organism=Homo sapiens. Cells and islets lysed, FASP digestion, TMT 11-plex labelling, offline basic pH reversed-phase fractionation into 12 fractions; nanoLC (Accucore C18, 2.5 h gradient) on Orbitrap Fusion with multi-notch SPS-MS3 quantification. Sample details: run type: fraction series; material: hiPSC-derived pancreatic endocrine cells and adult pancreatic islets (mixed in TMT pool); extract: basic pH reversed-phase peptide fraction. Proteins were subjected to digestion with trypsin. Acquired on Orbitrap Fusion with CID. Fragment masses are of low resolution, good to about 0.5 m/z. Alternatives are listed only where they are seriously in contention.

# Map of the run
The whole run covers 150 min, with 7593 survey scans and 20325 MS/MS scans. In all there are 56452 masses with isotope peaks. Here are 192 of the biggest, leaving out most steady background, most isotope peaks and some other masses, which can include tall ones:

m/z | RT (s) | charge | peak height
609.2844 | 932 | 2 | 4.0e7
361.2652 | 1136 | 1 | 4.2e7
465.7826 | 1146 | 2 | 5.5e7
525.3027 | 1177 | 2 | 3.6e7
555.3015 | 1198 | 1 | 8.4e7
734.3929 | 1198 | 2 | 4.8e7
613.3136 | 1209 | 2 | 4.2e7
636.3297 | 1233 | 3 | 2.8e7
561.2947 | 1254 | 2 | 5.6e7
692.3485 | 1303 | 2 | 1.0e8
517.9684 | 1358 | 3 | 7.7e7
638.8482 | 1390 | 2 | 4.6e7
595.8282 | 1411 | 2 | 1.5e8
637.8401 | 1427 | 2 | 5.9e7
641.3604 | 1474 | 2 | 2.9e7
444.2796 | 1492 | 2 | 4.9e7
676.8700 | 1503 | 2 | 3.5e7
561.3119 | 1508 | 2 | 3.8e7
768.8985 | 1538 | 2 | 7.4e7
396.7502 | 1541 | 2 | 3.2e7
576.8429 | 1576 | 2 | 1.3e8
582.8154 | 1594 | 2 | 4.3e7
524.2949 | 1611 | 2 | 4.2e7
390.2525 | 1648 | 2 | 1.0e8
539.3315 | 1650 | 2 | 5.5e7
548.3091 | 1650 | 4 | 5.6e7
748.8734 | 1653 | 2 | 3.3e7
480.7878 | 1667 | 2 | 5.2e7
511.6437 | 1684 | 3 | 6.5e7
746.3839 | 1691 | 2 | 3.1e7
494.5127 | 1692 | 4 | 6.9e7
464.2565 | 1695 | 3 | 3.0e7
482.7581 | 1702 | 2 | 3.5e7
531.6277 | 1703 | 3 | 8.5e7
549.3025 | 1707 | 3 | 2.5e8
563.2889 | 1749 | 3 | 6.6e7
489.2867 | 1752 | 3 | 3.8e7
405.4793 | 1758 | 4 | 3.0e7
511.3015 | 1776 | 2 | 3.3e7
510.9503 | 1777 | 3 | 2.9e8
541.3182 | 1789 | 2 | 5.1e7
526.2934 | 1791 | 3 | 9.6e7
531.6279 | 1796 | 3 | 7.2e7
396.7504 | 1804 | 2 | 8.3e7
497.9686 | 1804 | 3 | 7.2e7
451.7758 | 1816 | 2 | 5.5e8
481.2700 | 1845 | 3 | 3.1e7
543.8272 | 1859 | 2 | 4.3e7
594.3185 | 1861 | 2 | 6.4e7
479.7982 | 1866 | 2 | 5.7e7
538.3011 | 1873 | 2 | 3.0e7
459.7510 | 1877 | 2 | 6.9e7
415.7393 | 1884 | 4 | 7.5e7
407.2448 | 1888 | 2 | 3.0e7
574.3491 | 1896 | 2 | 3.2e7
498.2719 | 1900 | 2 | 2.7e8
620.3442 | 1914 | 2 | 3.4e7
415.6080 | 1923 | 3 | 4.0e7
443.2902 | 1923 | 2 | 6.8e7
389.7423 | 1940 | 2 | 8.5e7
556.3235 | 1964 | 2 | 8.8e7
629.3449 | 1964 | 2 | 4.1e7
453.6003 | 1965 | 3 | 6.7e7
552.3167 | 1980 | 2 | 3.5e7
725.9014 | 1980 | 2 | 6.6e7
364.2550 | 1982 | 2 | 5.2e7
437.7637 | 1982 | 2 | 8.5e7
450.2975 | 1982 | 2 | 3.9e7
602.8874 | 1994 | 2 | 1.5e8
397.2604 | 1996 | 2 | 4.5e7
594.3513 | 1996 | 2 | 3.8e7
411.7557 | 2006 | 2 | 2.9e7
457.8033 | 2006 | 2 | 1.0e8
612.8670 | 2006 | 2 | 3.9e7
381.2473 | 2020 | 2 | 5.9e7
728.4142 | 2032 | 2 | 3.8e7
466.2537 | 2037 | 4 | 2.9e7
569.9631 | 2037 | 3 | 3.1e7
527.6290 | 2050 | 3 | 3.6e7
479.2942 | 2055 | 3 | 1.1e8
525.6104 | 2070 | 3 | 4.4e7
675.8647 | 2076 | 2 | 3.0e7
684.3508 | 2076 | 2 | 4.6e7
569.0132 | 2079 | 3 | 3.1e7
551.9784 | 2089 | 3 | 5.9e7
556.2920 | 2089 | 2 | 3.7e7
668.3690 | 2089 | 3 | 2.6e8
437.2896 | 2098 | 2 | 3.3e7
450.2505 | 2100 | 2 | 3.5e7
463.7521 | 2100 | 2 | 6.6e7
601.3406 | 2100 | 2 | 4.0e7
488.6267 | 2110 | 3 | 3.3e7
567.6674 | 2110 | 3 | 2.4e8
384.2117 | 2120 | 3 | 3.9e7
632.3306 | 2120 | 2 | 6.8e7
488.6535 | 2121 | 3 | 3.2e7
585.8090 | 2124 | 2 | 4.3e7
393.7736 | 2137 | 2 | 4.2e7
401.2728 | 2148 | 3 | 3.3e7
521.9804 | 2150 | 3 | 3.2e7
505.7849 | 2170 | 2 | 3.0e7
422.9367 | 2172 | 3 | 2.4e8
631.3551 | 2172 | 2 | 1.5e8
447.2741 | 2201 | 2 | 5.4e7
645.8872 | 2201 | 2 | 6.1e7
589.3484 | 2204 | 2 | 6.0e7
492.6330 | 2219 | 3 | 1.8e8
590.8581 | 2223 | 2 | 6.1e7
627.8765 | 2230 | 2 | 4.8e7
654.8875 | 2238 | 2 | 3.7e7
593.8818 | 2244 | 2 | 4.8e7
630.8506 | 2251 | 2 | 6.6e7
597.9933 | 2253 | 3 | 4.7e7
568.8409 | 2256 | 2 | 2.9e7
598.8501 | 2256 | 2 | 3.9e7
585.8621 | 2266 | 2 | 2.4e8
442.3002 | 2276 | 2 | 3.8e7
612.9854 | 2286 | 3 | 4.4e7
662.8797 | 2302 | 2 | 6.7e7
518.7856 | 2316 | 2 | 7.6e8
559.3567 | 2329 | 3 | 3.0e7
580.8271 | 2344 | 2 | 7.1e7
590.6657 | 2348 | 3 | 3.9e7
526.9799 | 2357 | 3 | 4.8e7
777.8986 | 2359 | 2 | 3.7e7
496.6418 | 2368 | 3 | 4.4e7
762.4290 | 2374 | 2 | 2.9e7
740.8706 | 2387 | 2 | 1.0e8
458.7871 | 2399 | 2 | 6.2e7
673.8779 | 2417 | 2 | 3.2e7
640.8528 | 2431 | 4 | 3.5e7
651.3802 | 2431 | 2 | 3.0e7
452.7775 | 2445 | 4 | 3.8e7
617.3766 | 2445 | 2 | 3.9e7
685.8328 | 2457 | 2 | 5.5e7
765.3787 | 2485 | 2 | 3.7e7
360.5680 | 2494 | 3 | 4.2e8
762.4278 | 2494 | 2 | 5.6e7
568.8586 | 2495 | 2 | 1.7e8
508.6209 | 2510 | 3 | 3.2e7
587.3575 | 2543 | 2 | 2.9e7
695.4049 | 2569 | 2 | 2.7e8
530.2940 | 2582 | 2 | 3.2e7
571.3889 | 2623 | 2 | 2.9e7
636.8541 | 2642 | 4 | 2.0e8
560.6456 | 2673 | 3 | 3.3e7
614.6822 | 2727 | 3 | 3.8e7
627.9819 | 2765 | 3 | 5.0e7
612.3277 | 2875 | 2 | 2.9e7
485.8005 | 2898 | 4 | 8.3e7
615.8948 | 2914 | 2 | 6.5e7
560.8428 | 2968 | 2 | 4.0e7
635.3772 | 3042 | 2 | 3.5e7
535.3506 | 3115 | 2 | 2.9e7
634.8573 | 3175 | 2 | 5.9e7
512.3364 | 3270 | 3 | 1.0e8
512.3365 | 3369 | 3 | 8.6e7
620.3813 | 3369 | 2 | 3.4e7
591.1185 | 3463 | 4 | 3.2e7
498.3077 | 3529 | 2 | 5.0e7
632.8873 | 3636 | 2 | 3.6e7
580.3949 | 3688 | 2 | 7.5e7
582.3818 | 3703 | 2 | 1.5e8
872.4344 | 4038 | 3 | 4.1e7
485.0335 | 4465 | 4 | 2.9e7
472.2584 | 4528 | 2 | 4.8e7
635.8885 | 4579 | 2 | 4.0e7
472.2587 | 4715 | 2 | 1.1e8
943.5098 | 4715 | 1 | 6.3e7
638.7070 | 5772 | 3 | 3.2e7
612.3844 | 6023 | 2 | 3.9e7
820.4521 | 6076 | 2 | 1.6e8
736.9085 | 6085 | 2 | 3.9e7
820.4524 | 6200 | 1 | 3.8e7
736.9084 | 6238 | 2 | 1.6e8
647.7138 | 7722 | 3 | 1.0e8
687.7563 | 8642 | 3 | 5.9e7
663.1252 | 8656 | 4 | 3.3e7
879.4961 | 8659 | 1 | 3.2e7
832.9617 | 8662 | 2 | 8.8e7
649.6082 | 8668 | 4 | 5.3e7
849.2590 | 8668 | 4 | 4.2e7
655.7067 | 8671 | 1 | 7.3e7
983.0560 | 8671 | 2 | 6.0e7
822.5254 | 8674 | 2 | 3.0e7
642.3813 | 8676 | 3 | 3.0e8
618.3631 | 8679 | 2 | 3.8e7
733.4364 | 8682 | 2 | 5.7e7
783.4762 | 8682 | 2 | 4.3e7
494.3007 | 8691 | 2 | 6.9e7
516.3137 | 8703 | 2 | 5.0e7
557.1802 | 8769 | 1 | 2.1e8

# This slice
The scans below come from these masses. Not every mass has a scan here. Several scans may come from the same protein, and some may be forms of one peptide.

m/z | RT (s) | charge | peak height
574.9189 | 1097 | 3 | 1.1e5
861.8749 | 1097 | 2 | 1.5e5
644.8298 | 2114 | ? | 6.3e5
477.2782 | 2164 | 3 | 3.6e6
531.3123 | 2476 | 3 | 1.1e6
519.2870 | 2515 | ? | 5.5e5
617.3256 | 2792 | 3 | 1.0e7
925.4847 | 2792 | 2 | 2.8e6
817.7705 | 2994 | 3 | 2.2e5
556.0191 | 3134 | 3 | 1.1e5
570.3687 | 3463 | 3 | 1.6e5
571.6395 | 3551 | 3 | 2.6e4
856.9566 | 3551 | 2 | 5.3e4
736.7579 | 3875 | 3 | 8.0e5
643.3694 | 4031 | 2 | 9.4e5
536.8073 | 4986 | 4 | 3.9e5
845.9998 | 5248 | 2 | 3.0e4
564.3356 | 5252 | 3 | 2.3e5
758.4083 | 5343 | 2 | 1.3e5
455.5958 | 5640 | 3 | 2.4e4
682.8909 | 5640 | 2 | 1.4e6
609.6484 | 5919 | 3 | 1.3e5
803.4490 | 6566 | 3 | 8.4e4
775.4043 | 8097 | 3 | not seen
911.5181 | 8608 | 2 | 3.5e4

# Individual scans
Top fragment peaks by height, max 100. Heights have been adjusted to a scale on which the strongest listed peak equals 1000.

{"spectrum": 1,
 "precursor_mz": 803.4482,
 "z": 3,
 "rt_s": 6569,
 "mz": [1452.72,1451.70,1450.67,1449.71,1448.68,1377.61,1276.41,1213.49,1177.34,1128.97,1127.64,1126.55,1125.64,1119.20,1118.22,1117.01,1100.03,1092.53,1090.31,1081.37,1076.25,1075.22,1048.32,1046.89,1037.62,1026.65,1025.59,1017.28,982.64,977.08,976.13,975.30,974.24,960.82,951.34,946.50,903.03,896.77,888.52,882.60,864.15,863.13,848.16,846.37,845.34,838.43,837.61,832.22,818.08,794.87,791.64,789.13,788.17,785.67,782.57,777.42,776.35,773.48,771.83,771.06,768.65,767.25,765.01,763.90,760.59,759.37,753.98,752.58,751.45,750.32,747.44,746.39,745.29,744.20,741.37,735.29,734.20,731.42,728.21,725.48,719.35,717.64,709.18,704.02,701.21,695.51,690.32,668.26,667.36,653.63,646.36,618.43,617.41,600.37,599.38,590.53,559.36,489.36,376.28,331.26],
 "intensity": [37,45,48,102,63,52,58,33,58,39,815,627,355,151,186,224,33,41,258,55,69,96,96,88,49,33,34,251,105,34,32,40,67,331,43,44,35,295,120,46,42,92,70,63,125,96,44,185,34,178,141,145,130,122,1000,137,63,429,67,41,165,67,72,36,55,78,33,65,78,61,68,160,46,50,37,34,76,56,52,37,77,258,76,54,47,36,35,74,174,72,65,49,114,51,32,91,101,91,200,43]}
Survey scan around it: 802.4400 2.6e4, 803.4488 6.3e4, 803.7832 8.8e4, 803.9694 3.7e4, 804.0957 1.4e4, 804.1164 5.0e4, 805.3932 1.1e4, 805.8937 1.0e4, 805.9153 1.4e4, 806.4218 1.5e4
Fragment matches:
- 376.28: y1+
- 489.36: y2+
- 599.38: y3-H2O+
- 600.37: y3-NH3+
- 617.41: y3+
- 618.43: y3+ isotope
- 667.36: b7++
- 734.20: b4+
- 735.29: b4+ isotope
- 746.39: y4+
- 747.44: y4+ isotope
- 773.48: y9++
- 782.57: b9++
- 832.22: b10++
- 838.43: y10++
- 845.34: y5+ or b5-H2O+
- 863.13: b5+
- 864.15: b5+ isotope
- 896.77: b11++
- 960.82: b12++
- 982.64: y12++
- 1017.28: b13++
- 1046.89: y13++
Best candidate: [TMT6plex]-SQC[Carbamidomethyl]EELK[TMT6plex]TEVEQLK[TMT6plex], probability 0.99
Source protein: MORC family CW-type zinc finger protein 3 (MORC3, Q14149)

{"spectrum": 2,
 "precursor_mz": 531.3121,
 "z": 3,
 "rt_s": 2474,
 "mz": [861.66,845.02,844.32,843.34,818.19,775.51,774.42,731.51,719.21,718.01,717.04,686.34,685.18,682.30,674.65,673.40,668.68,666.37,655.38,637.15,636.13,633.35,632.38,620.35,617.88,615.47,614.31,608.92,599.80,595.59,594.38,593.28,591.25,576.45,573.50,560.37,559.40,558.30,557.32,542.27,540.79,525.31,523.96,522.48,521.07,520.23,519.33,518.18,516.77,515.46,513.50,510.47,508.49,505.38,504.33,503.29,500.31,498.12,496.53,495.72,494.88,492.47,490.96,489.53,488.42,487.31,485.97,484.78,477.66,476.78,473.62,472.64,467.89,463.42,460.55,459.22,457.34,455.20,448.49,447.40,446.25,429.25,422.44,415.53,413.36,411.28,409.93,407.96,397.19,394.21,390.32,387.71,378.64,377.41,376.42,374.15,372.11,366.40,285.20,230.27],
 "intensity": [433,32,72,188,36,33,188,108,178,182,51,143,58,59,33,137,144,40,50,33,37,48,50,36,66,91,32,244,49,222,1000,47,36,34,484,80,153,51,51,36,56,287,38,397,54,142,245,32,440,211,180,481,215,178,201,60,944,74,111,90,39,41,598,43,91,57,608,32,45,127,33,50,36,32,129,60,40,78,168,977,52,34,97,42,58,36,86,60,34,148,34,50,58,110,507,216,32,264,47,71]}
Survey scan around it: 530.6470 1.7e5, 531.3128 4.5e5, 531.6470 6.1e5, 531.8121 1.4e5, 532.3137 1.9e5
Fragment matches:
- 366.40: y4++
- 376.42: y1+
- 377.41: y1+ isotope
- 409.93: y5++
- 422.44: b6-H2O++
- 447.40: y2+
- 448.49: y2+ isotope
- 460.55: y6++
- 490.96: b7-H2O++
- 516.77: y7++
- 573.50: b8++
- 594.38: y3+
- 608.92: b9++ or y9-H2O++
- 673.40: b4+
- 731.51: y4+
- 774.42: b5+
- 775.51: b5+ isotope
- 861.66: b6+
Best candidate: [TMT6plex]-QTTITSHFAK[TMT6plex], probability 0.99
Source protein: DNA (cytosine-5)-methyltransferase 1 (DNMT1, P26358)

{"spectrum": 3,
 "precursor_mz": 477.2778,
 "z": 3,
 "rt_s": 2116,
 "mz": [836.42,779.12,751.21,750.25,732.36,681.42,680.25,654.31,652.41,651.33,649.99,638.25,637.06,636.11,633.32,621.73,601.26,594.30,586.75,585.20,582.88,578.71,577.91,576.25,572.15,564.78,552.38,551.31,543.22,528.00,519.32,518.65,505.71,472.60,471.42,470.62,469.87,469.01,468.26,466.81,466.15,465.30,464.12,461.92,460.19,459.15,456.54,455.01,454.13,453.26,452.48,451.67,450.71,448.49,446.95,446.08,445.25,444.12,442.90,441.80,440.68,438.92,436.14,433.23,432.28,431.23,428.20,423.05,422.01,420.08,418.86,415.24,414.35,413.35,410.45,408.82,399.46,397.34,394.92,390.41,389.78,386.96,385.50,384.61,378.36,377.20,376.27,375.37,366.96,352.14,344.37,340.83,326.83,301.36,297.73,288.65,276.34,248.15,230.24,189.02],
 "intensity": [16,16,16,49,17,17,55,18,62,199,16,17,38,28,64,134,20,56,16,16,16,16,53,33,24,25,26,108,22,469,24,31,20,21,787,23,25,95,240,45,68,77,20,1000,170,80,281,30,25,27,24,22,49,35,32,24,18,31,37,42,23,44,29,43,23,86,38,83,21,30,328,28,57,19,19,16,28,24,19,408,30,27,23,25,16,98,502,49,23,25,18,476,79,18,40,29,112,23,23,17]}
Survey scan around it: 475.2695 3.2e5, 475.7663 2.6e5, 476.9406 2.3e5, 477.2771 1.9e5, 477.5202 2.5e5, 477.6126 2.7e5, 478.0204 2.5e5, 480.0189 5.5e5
Fragment matches:
- 376.27: y1+
- 377.20: y1+ isotope
- 418.86: b6++
- 471.42: prec-H2O+++
- 528.00: b8++
- 594.30: y3+
Best candidate: [TMT6plex]-IHGDPSAFK[TMT6plex], probability 0.85
Source protein: Adhesion G-protein coupled receptor D1 (ADGRD1, Q6QNK2)

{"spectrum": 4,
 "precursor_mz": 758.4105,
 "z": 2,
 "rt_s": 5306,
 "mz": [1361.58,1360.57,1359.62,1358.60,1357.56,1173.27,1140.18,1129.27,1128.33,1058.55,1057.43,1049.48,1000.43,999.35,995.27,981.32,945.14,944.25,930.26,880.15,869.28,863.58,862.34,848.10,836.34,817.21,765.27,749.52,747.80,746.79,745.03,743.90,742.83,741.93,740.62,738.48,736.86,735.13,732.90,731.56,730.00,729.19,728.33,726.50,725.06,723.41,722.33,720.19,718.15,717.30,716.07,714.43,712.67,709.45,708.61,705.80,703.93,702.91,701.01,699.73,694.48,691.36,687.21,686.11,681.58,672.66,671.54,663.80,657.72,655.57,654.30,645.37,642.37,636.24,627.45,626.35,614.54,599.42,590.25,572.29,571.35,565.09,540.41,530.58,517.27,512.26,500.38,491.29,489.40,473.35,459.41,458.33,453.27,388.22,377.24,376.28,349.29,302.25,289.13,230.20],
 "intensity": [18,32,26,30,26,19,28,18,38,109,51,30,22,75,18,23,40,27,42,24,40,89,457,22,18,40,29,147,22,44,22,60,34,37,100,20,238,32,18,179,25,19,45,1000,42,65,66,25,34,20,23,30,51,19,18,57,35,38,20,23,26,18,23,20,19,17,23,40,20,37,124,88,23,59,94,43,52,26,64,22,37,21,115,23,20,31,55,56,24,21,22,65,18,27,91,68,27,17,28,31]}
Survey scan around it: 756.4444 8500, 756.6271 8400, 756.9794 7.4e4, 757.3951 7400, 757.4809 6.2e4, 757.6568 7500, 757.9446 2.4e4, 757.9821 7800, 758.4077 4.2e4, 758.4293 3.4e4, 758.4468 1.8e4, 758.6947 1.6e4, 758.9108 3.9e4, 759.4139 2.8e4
Fragment matches:
- 289.13: b2+
- 388.22: b3+
- 489.40: y2+
- 654.30: b5+
- 749.52: prec-H2O++
- 765.27: y4+
- 862.34: y5+
- 880.15: b7+
- 981.32: y6-H2O+
- 1128.33: y7+
- 1129.27: y7+ isotope
Best candidate: [Acetyl]-M[Oxidation]VVEHPEFLK[TMT6plex], probability 0.99
Source protein: Gelsolin (GSN, P06396)

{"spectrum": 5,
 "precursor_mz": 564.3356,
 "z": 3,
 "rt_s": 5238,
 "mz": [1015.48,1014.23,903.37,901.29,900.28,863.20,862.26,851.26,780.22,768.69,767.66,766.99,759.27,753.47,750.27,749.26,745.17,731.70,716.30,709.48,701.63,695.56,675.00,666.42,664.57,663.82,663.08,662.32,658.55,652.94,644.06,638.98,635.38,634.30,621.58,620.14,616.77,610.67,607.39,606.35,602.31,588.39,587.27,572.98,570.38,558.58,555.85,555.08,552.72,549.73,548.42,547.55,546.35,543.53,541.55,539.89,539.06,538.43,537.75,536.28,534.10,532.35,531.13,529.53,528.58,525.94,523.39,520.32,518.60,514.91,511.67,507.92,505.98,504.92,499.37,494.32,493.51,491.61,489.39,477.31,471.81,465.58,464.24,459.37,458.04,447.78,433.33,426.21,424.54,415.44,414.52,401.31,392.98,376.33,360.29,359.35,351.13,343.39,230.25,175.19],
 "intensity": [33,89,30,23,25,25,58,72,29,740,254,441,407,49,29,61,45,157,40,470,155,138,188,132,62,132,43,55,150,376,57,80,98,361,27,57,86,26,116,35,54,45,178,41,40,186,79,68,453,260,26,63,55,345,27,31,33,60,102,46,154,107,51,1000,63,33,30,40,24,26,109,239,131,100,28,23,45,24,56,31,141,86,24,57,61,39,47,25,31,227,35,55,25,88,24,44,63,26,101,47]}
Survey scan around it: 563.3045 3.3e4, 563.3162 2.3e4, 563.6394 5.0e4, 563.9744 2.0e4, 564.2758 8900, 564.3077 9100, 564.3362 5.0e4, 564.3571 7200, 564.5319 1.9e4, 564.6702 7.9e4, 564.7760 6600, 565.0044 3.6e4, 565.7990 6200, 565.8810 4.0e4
Fragment matches:
- 175.19: y1+
- 343.39: b1+
- 415.44: b3++
- 471.81: b4++
- 529.53: b5++
- 558.58: prec-H2O+++
- 634.30: y5+
- 635.38: y5+ isotope
- 652.94: b7++
- 675.00: y9++
- 709.48: b8++
- 759.27: b9++
Best candidate: [TMT6plex]-IK[TMT6plex]ELDSC[Carbamidomethyl]LVR, probability 0.99
Source protein: Golgin subfamily A member 4 (GOLGA4, Q13439)

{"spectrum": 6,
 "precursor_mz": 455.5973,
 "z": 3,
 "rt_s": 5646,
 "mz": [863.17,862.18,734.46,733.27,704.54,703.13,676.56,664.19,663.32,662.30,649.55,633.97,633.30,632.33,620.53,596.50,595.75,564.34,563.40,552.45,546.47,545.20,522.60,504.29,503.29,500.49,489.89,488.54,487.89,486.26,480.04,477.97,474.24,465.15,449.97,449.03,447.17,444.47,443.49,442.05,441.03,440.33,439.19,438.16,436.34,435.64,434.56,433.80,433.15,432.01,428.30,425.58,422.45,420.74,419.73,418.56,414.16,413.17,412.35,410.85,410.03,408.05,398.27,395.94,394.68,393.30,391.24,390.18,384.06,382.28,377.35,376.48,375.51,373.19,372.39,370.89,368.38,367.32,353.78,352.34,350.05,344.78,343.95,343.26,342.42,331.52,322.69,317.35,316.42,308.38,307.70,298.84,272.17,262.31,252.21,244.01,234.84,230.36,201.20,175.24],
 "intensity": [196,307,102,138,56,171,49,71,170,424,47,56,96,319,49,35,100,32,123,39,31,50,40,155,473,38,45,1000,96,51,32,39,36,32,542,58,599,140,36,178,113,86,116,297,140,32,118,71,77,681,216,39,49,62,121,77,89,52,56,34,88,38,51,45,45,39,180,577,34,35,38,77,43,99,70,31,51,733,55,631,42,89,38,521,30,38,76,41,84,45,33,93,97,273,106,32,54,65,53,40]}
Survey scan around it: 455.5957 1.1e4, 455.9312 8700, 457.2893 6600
Fragment matches:
- 252.21: y4++
- 262.31: y2+
- 352.34: y6++
- 367.32: b5++
- 373.19: y3-NH3+
- 390.18: y3+
- 391.24: y3+ isotope
- 432.01: b6++
- 436.34: y8-H2O++
- 449.97: prec-H2O+++
- 488.54: b7++
- 503.29: y4+
- 504.29: y4+ isotope
- 563.40: b3+
- 564.34: b3+ isotope
- 595.75: b9++
- 632.33: y5+
- 633.30: y5+ isotope
- 662.30: b4+
- 663.32: b4+ isotope
- 733.27: b5+
Best candidate: [TMT6plex]-VFSVAELQSR, probability 0.99
Source protein: Trafficking protein particle complex subunit 5 (TRAPPC5, Q8IUR0)

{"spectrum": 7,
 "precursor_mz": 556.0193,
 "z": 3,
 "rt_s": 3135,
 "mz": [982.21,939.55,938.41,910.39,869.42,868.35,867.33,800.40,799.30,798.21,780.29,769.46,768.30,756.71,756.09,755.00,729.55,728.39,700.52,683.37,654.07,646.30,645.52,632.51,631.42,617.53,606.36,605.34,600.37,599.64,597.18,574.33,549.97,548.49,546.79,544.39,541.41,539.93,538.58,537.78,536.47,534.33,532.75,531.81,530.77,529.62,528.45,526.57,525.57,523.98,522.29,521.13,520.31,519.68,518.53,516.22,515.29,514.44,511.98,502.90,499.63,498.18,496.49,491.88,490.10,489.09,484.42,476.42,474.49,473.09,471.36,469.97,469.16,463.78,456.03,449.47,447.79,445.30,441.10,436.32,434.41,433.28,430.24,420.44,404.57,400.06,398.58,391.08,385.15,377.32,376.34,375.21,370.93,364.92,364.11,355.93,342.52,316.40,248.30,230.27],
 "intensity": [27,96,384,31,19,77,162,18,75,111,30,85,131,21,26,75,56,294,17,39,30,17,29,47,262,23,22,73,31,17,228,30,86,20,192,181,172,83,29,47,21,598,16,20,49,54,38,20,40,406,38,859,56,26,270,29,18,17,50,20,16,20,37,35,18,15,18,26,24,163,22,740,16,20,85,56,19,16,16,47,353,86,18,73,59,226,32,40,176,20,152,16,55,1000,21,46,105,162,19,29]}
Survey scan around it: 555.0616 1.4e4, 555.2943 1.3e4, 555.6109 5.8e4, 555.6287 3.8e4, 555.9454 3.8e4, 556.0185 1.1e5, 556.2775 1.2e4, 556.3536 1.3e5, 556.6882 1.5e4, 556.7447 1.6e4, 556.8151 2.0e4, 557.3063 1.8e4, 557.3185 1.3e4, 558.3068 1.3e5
Fragment matches:
- 316.40: y4++
- 364.92: y5++
- 376.34: y1+
- 377.32: y1+ isotope
- 385.15: b5++
- 400.06: y6++
- 433.28: y2+
- 434.41: b6++
- 469.97: b7++
- 518.53: b8++
- 534.33: y3+
- 549.97: prec-H2O+++
- 631.42: y4+
- 632.51: y4+ isotope
- 728.39: y5+
- 729.55: y5+ isotope
- 768.30: b5+
- 867.33: b6+
- 868.35: b6+ isotope
- 938.41: b7+
- 939.55: b7+ isotope
Best candidate: [TMT6plex]-RTPLAVAPPTGK[TMT6plex], probability 0.99
Source protein: Isoform 9 of Methyl-CpG-binding domain protein 1 (MBD1, Q9UIS9-9)

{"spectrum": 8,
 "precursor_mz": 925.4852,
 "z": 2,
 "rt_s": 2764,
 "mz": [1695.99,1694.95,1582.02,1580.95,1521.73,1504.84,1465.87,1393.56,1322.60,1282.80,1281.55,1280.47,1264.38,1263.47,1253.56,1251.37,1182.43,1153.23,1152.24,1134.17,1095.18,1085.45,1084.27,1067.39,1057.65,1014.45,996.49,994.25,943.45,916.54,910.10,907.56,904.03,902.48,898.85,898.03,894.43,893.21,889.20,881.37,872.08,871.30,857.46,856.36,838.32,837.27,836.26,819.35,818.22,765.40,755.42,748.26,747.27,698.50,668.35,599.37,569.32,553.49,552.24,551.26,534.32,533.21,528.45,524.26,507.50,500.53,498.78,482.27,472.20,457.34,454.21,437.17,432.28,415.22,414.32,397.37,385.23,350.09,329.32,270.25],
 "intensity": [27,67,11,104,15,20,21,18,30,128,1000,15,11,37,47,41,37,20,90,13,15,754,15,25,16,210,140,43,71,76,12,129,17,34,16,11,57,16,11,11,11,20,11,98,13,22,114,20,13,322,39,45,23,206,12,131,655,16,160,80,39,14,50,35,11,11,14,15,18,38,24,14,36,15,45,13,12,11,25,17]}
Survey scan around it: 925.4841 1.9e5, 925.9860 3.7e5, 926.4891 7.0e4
Fragment matches:
- 329.32: b1+
- 457.34: b2+
- 528.45: b3+
- 551.26: y5-H2O+
- 552.24: y5-NH3+
- 569.32: y5+
- 599.37: b4+
- 698.50: b5+
- 747.27: y7-H2O+
- 748.26: y7-NH3+
- 755.42: b6+
- 765.40: y7+
- 836.26: y8+
- 837.27: y8+ isotope
- 856.36: b7+
- 857.46: b7+ isotope
- 907.56: y9+
- 916.54: prec-H2O++
- 943.45: b8+
- 994.25: y10+
- 996.49: b9-H2O+
- 1014.45: b9+
- 1067.39: b10-H2O+
- 1085.45: b10+
- 1152.24: y12+
- 1153.23: y12+ isotope
- 1182.43: b11+
- 1251.37: y13+
- 1253.56: a12+
- 1281.55: b12+
- 1322.60: y14+
- 1465.87: b14+
- 1580.95: b15+
- 1582.02: b15+ isotope
- 1694.95: b16+
- 1695.99: b16+ isotope
Best candidate: [TMT6plex]-VQAAVGTSAAPVPSDNH, probability 0.99
Source protein: Apolipoprotein E (APOE, P02649)

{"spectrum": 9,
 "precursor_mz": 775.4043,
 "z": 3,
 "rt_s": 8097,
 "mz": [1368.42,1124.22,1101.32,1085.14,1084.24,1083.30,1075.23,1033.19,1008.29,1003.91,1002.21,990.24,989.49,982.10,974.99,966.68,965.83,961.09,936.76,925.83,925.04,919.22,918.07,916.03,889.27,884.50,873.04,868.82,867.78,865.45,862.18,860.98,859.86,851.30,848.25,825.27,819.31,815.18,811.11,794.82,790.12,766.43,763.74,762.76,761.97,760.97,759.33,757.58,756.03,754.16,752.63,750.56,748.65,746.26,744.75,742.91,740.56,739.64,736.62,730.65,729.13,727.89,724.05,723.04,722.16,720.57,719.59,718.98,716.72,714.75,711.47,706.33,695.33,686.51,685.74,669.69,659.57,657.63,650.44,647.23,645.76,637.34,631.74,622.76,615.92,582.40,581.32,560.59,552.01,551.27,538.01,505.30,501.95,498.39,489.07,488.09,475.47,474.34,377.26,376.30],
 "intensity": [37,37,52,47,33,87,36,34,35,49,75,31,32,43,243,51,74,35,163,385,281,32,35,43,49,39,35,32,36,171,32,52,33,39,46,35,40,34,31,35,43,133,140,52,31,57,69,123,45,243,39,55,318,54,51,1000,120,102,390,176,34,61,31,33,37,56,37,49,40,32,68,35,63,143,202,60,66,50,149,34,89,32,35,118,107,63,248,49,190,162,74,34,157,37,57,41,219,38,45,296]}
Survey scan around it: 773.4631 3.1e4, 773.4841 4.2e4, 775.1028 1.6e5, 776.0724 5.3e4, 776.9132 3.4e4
Fragment matches:
- 376.30: y1+
- 475.47: y2+
- 501.95: b7++
- 551.27: b8++
- 581.32: b3+
- 582.40: b3+ isotope
- 615.92: b9++
- 650.44: b10-H2O++ or a4+
- 730.65: b12++
- 736.62: y4+
- 757.58: b5-H2O+
- 865.45: y5+
- 925.83: b15++
- 936.76: y6+
- 974.99: b16++ or y16++
Best candidate: [TMT6plex]-M[Oxidation]GFPPNIVESAAENM[Oxidation]VK[TMT6plex], probability 0.99
Source protein: Succinate--CoA ligase [ADP-forming] subunit beta, mitochondrial (SUCLA2, Q9P2R7)

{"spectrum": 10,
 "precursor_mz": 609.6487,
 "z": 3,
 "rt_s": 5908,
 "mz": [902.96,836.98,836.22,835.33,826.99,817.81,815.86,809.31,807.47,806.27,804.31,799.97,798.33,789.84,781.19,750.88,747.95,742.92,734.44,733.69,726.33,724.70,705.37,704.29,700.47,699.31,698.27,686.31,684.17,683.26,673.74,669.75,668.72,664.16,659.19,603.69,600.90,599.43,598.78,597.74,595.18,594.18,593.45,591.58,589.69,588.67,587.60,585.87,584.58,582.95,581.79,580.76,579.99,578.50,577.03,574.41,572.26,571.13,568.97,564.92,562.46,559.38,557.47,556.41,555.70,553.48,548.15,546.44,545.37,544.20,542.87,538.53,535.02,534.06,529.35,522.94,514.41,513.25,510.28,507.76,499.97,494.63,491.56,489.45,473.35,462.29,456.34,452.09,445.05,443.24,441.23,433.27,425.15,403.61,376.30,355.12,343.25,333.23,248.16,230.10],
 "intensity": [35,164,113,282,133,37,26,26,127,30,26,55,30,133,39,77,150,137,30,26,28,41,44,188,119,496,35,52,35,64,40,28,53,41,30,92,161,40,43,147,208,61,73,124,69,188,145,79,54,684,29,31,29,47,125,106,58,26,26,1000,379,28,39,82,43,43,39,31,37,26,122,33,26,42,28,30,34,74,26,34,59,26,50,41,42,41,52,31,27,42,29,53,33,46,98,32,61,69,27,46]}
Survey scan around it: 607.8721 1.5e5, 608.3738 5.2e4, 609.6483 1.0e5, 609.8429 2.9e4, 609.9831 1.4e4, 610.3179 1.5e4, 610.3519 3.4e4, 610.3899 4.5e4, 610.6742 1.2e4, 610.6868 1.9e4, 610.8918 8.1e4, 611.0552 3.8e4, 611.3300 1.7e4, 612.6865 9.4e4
Fragment matches: nothing assigned
Best candidate: unassigned

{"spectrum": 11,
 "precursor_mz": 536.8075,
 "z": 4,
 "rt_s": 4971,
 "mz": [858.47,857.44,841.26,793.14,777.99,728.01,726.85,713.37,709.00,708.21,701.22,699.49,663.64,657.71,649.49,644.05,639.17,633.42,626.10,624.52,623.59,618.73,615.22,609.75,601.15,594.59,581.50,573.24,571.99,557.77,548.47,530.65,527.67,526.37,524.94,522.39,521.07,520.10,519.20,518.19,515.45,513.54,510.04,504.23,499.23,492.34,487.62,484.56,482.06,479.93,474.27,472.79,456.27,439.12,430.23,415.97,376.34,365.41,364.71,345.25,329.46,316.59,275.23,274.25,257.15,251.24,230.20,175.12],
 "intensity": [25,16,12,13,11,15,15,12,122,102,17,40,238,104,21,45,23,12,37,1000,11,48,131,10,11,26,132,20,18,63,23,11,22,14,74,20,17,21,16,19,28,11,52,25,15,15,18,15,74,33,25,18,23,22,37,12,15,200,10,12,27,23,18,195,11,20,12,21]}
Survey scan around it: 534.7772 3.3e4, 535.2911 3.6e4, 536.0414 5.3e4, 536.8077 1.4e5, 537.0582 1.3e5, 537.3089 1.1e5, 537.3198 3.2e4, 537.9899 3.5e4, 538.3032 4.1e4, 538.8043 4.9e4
Fragment matches:
- 175.12: y1+
- 274.25: y2+
- 365.41: b4++
- 456.27: y4-H2O+
- 474.27: y4+
- 581.50: b11+++
- 594.59: y8++
- 624.52: b12+++
- 644.05: y9++
- 657.71: b13+++ or b7++
- 708.21: y10++
- 858.47: b5+
Best candidate: [TMT6plex]-DRLDEVK[TMT6plex]EQVAEVR, probability 0.99
Source protein: Apolipoprotein E (APOE, P02649)

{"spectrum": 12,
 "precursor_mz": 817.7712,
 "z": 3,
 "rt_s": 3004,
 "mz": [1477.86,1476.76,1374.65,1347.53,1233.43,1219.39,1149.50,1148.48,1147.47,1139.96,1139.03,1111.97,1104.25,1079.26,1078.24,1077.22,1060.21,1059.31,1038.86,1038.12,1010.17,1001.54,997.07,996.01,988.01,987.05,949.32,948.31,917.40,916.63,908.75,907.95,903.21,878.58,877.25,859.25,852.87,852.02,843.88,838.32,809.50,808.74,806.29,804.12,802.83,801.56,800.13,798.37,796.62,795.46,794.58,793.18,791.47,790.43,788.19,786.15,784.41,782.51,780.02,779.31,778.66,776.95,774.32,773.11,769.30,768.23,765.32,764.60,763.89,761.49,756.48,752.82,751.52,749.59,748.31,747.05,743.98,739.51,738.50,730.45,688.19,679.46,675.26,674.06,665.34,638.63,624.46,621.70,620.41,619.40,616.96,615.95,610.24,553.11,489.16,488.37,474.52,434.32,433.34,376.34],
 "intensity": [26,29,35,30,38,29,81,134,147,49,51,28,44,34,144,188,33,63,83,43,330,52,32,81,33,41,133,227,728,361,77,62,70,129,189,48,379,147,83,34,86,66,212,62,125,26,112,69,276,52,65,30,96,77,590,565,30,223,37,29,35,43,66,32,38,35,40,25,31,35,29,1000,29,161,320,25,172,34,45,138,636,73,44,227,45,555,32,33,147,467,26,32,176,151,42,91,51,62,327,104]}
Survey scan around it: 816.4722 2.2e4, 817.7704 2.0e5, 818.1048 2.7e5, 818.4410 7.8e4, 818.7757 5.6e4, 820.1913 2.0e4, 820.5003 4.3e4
Fragment matches:
- 376.34: y1+
- 433.34: y2+
- 434.32: y2+ isotope
- 488.37: b5++
- 553.11: b6++
- 619.40: y3+
- 620.41: y3+ isotope
- 638.63: b8++
- 674.06: y10++
- 688.19: b2+ or b9++
- 748.31: y4+
- 752.82: b10++
- 788.19: b11++
- 843.88: b12-NH3++ or b12-H2O++
- 852.87: b12++
- 859.25: y5-H2O+
- 877.25: y5+
- 917.40: b13++
- 948.31: y6+
- 949.32: y6+ isotope
- 1010.17: b14++
- 1038.86: b15++
- 1077.22: y7+
- 1078.24: y7+ isotope
- 1233.43: y9+
- 1347.53: y10+
- 1374.65: b9+
Best candidate: [TMT6plex]-K[TMT6plex]TTGEENGVEAEEWGK[TMT6plex], probability 0.99
Source protein: Dynamin-1-like protein (DNM1L, O00429)

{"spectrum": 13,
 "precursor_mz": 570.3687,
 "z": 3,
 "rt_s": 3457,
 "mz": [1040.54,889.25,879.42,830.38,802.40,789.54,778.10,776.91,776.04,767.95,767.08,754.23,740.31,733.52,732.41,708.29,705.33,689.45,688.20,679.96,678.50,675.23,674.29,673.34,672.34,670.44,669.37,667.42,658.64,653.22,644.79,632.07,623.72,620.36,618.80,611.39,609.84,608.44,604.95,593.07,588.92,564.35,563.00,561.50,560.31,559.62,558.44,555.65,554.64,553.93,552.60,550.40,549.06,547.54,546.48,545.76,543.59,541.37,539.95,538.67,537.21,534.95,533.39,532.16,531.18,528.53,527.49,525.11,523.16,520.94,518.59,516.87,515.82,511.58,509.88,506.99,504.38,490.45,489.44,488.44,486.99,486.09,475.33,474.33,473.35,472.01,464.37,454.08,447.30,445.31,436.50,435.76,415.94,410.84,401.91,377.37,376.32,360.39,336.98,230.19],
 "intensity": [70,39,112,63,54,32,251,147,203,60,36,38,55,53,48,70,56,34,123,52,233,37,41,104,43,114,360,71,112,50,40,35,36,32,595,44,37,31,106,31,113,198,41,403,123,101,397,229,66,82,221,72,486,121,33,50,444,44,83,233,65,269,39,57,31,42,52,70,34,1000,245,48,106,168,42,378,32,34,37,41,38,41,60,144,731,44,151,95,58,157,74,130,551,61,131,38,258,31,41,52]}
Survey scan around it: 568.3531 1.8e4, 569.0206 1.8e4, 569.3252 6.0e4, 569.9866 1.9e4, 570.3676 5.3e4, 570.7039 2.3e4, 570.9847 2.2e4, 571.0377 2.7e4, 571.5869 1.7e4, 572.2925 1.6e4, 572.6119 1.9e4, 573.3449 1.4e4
Fragment matches:
- 376.32: y1+
- 377.37: y1+ isotope
- 415.94: b4++
- 464.37: b5++
- 473.35: y2+
- 474.33: y2+ isotope
- 520.94: b6++
- 618.80: b8++
- 658.64: b9-H2O++
- 669.37: y4+
- 670.44: y4+ isotope
- 879.42: y6+
- 1040.54: b6+
Best candidate: [TMT6plex]-GK[TMT6plex]GEPLPVPK[TMT6plex], probability 0.95
Source protein: Zinc finger homeobox protein 3 (ZFHX3, Q15911)

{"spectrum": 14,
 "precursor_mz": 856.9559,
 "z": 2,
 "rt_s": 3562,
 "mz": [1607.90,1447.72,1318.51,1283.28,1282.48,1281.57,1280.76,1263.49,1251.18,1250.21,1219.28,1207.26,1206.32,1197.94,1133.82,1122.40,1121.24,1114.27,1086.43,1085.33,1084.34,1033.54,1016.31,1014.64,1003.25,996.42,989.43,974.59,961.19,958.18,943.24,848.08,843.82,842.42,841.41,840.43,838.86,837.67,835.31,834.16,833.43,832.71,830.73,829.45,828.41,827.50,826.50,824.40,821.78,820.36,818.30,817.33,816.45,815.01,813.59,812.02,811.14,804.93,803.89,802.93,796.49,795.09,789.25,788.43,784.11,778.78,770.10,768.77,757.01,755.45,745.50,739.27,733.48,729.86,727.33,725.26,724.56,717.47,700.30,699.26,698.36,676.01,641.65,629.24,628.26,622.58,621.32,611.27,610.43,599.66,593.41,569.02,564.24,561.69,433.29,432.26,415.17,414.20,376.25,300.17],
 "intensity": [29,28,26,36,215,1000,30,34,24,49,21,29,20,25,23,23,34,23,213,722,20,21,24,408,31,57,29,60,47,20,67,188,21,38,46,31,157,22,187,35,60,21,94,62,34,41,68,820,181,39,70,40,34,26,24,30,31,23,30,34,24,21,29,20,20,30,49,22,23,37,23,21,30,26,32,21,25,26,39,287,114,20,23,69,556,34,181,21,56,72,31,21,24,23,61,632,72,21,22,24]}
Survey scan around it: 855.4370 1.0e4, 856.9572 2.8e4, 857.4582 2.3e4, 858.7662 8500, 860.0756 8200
Compared with scan 8, this peptide measures about 137.06 Da lighter. The peaks in common include scan 8's b5+, b6+, b9+, b10+ and b12+. Shifted by that mass: that scan's y5+ to 432.26 (y4+ here), y7+ to 628.26 (y6+ here), y8+ to 699.26 (y7+ here).
Fragment matches:
- 415.17: y4-NH3+
- 432.26: y4+
- 433.29: y4+ isotope
- 628.26: y6+
- 629.24: y6+ isotope
- 698.36: b5+
- 699.26: y7+
- 700.30: y7+ isotope
- 727.33: a6+
- 755.45: b6+
- 848.08: prec-H2O++
- 996.42: b9-H2O+
- 1014.64: b9+
- 1085.33: b10+
- 1086.43: b10+ isotope
- 1281.57: b12+
- 1282.48: b12+ isotope
- 1447.72: b14-H2O+
Best candidate: [TMT6plex]-VQAAVGTSAAPVPSDN, probability 0.90
Source protein: Apolipoprotein E (APOE, P02649)

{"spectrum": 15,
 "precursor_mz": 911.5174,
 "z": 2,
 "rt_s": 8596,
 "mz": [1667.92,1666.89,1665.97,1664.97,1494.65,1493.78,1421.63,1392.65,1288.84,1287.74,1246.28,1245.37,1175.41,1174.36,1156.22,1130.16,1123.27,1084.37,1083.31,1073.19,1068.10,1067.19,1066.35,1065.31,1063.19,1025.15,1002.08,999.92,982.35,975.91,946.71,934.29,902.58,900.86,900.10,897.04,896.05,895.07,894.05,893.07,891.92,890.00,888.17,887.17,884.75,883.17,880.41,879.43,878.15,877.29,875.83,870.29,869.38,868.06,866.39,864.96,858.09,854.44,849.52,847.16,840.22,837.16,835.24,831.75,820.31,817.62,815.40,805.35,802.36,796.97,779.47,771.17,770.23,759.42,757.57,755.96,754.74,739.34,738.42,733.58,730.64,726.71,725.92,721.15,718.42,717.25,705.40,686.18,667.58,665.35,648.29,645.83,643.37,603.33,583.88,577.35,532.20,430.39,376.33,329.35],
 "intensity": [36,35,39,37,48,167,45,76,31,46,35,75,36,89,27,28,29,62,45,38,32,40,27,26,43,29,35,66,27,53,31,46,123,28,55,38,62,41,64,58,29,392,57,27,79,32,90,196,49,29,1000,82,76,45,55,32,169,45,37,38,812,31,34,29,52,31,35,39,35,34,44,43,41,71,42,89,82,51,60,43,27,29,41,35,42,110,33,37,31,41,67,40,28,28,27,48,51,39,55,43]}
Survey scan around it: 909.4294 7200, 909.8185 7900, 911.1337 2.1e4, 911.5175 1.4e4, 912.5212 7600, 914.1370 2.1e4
Fragment matches:
- 577.35: b3+
- 648.29: b4+
- 759.42: y7+
- 802.36: b6-H2O+
- 820.31: b6+
- 870.29: y8-H2O+
- 902.58: prec-H2O++
- 934.29: b7+
- 1174.36: y11+
- 1175.41: y11+ isotope
- 1392.65: y13+
- 1421.63: b12+
- 1493.78: y14+
- 1494.65: y14+ isotope
Best candidate: [TMT6plex]-VTFATANESSALLIR, probability 0.90
Source protein: PX domain-containing protein kinase-like protein (PXK, Q7Z7A4)

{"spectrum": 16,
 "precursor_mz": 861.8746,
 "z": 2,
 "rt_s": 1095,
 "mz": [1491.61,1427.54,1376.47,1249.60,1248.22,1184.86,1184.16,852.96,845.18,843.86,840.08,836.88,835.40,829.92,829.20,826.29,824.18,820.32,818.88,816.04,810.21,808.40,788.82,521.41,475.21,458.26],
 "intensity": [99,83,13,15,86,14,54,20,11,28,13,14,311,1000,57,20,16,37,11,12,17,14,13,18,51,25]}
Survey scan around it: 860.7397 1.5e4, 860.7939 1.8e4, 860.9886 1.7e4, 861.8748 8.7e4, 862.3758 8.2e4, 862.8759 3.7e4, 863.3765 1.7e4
Fragment matches:
- 458.26: y4-NH3+
- 475.21: y4+
- 852.96: prec-H2O++
- 1184.16: y10-H2O+
- 1248.22: b8+
- 1376.47: b9+
- 1491.61: b10+
Best candidate: [TMT6plex]-YQAM[Oxidation]AC[Carbamidomethyl]YDQN[Deamidated]GR, probability 0.85
Source protein: Thrombospondin type-1 domain-containing protein 7A (THSD7A, Q9UPZ6)

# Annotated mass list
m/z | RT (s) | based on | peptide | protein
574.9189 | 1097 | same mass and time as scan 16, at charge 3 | [TMT6plex]-YQAM[Oxidation]AC[Carbamidomethyl]YDQN[Deamidated]GR | THSD7A
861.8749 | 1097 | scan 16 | [TMT6plex]-YQAM[Oxidation]AC[Carbamidomethyl]YDQN[Deamidated]GR | THSD7A
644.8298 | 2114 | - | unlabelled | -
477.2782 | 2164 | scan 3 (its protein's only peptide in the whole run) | [TMT6plex]-IHGDPSAFK[TMT6plex] | ADGRD1 (rests on one peptide)
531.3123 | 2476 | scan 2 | [TMT6plex]-QTTITSHFAK[TMT6plex] | DNMT1
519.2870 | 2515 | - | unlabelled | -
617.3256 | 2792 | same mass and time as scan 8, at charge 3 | [TMT6plex]-VQAAVGTSAAPVPSDNH | APOE
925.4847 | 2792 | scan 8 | [TMT6plex]-VQAAVGTSAAPVPSDNH | APOE
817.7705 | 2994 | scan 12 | [TMT6plex]-K[TMT6plex]TTGEENGVEAEEWGK[TMT6plex] | DNM1L
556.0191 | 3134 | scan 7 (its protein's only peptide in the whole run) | [TMT6plex]-RTPLAVAPPTGK[TMT6plex] | MBD1 (rests on one peptide)
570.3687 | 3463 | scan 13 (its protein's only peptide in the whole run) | [TMT6plex]-GK[TMT6plex]GEPLPVPK[TMT6plex] | ZFHX3 (rests on one peptide)
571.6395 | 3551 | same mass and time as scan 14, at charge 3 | [TMT6plex]-VQAAVGTSAAPVPSDN | APOE
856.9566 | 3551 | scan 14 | [TMT6plex]-VQAAVGTSAAPVPSDN | APOE
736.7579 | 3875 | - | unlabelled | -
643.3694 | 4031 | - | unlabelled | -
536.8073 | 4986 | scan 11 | [TMT6plex]-DRLDEVK[TMT6plex]EQVAEVR | APOE
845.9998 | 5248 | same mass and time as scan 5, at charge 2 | [TMT6plex]-IK[TMT6plex]ELDSC[Carbamidomethyl]LVR | GOLGA4
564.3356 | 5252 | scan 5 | [TMT6plex]-IK[TMT6plex]ELDSC[Carbamidomethyl]LVR | GOLGA4
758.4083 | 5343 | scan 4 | [Acetyl]-M[Oxidation]VVEHPEFLK[TMT6plex] | GSN
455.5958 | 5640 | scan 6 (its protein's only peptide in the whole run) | [TMT6plex]-VFSVAELQSR | TRAPPC5 (rests on one peptide)
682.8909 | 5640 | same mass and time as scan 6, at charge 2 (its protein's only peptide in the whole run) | [TMT6plex]-VFSVAELQSR | TRAPPC5 (rests on one peptide)
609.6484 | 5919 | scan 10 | unlabelled | -
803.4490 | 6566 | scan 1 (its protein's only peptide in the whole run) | [TMT6plex]-SQC[Carbamidomethyl]EELK[TMT6plex]TEVEQLK[TMT6plex] | MORC3 (rests on one peptide)
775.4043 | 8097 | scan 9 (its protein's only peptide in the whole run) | [TMT6plex]-M[Oxidation]GFPPNIVESAAENM[Oxidation]VK[TMT6plex] | SUCLA2 (rests on one peptide)
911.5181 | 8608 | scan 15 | [TMT6plex]-VTFATANESSALLIR | PXK

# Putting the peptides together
- Scans 8, 11 and 14: 3 peptides of Apolipoprotein E (APOE, P02649). These scans cover residues 245-258 and 301-317 of its 317 residues.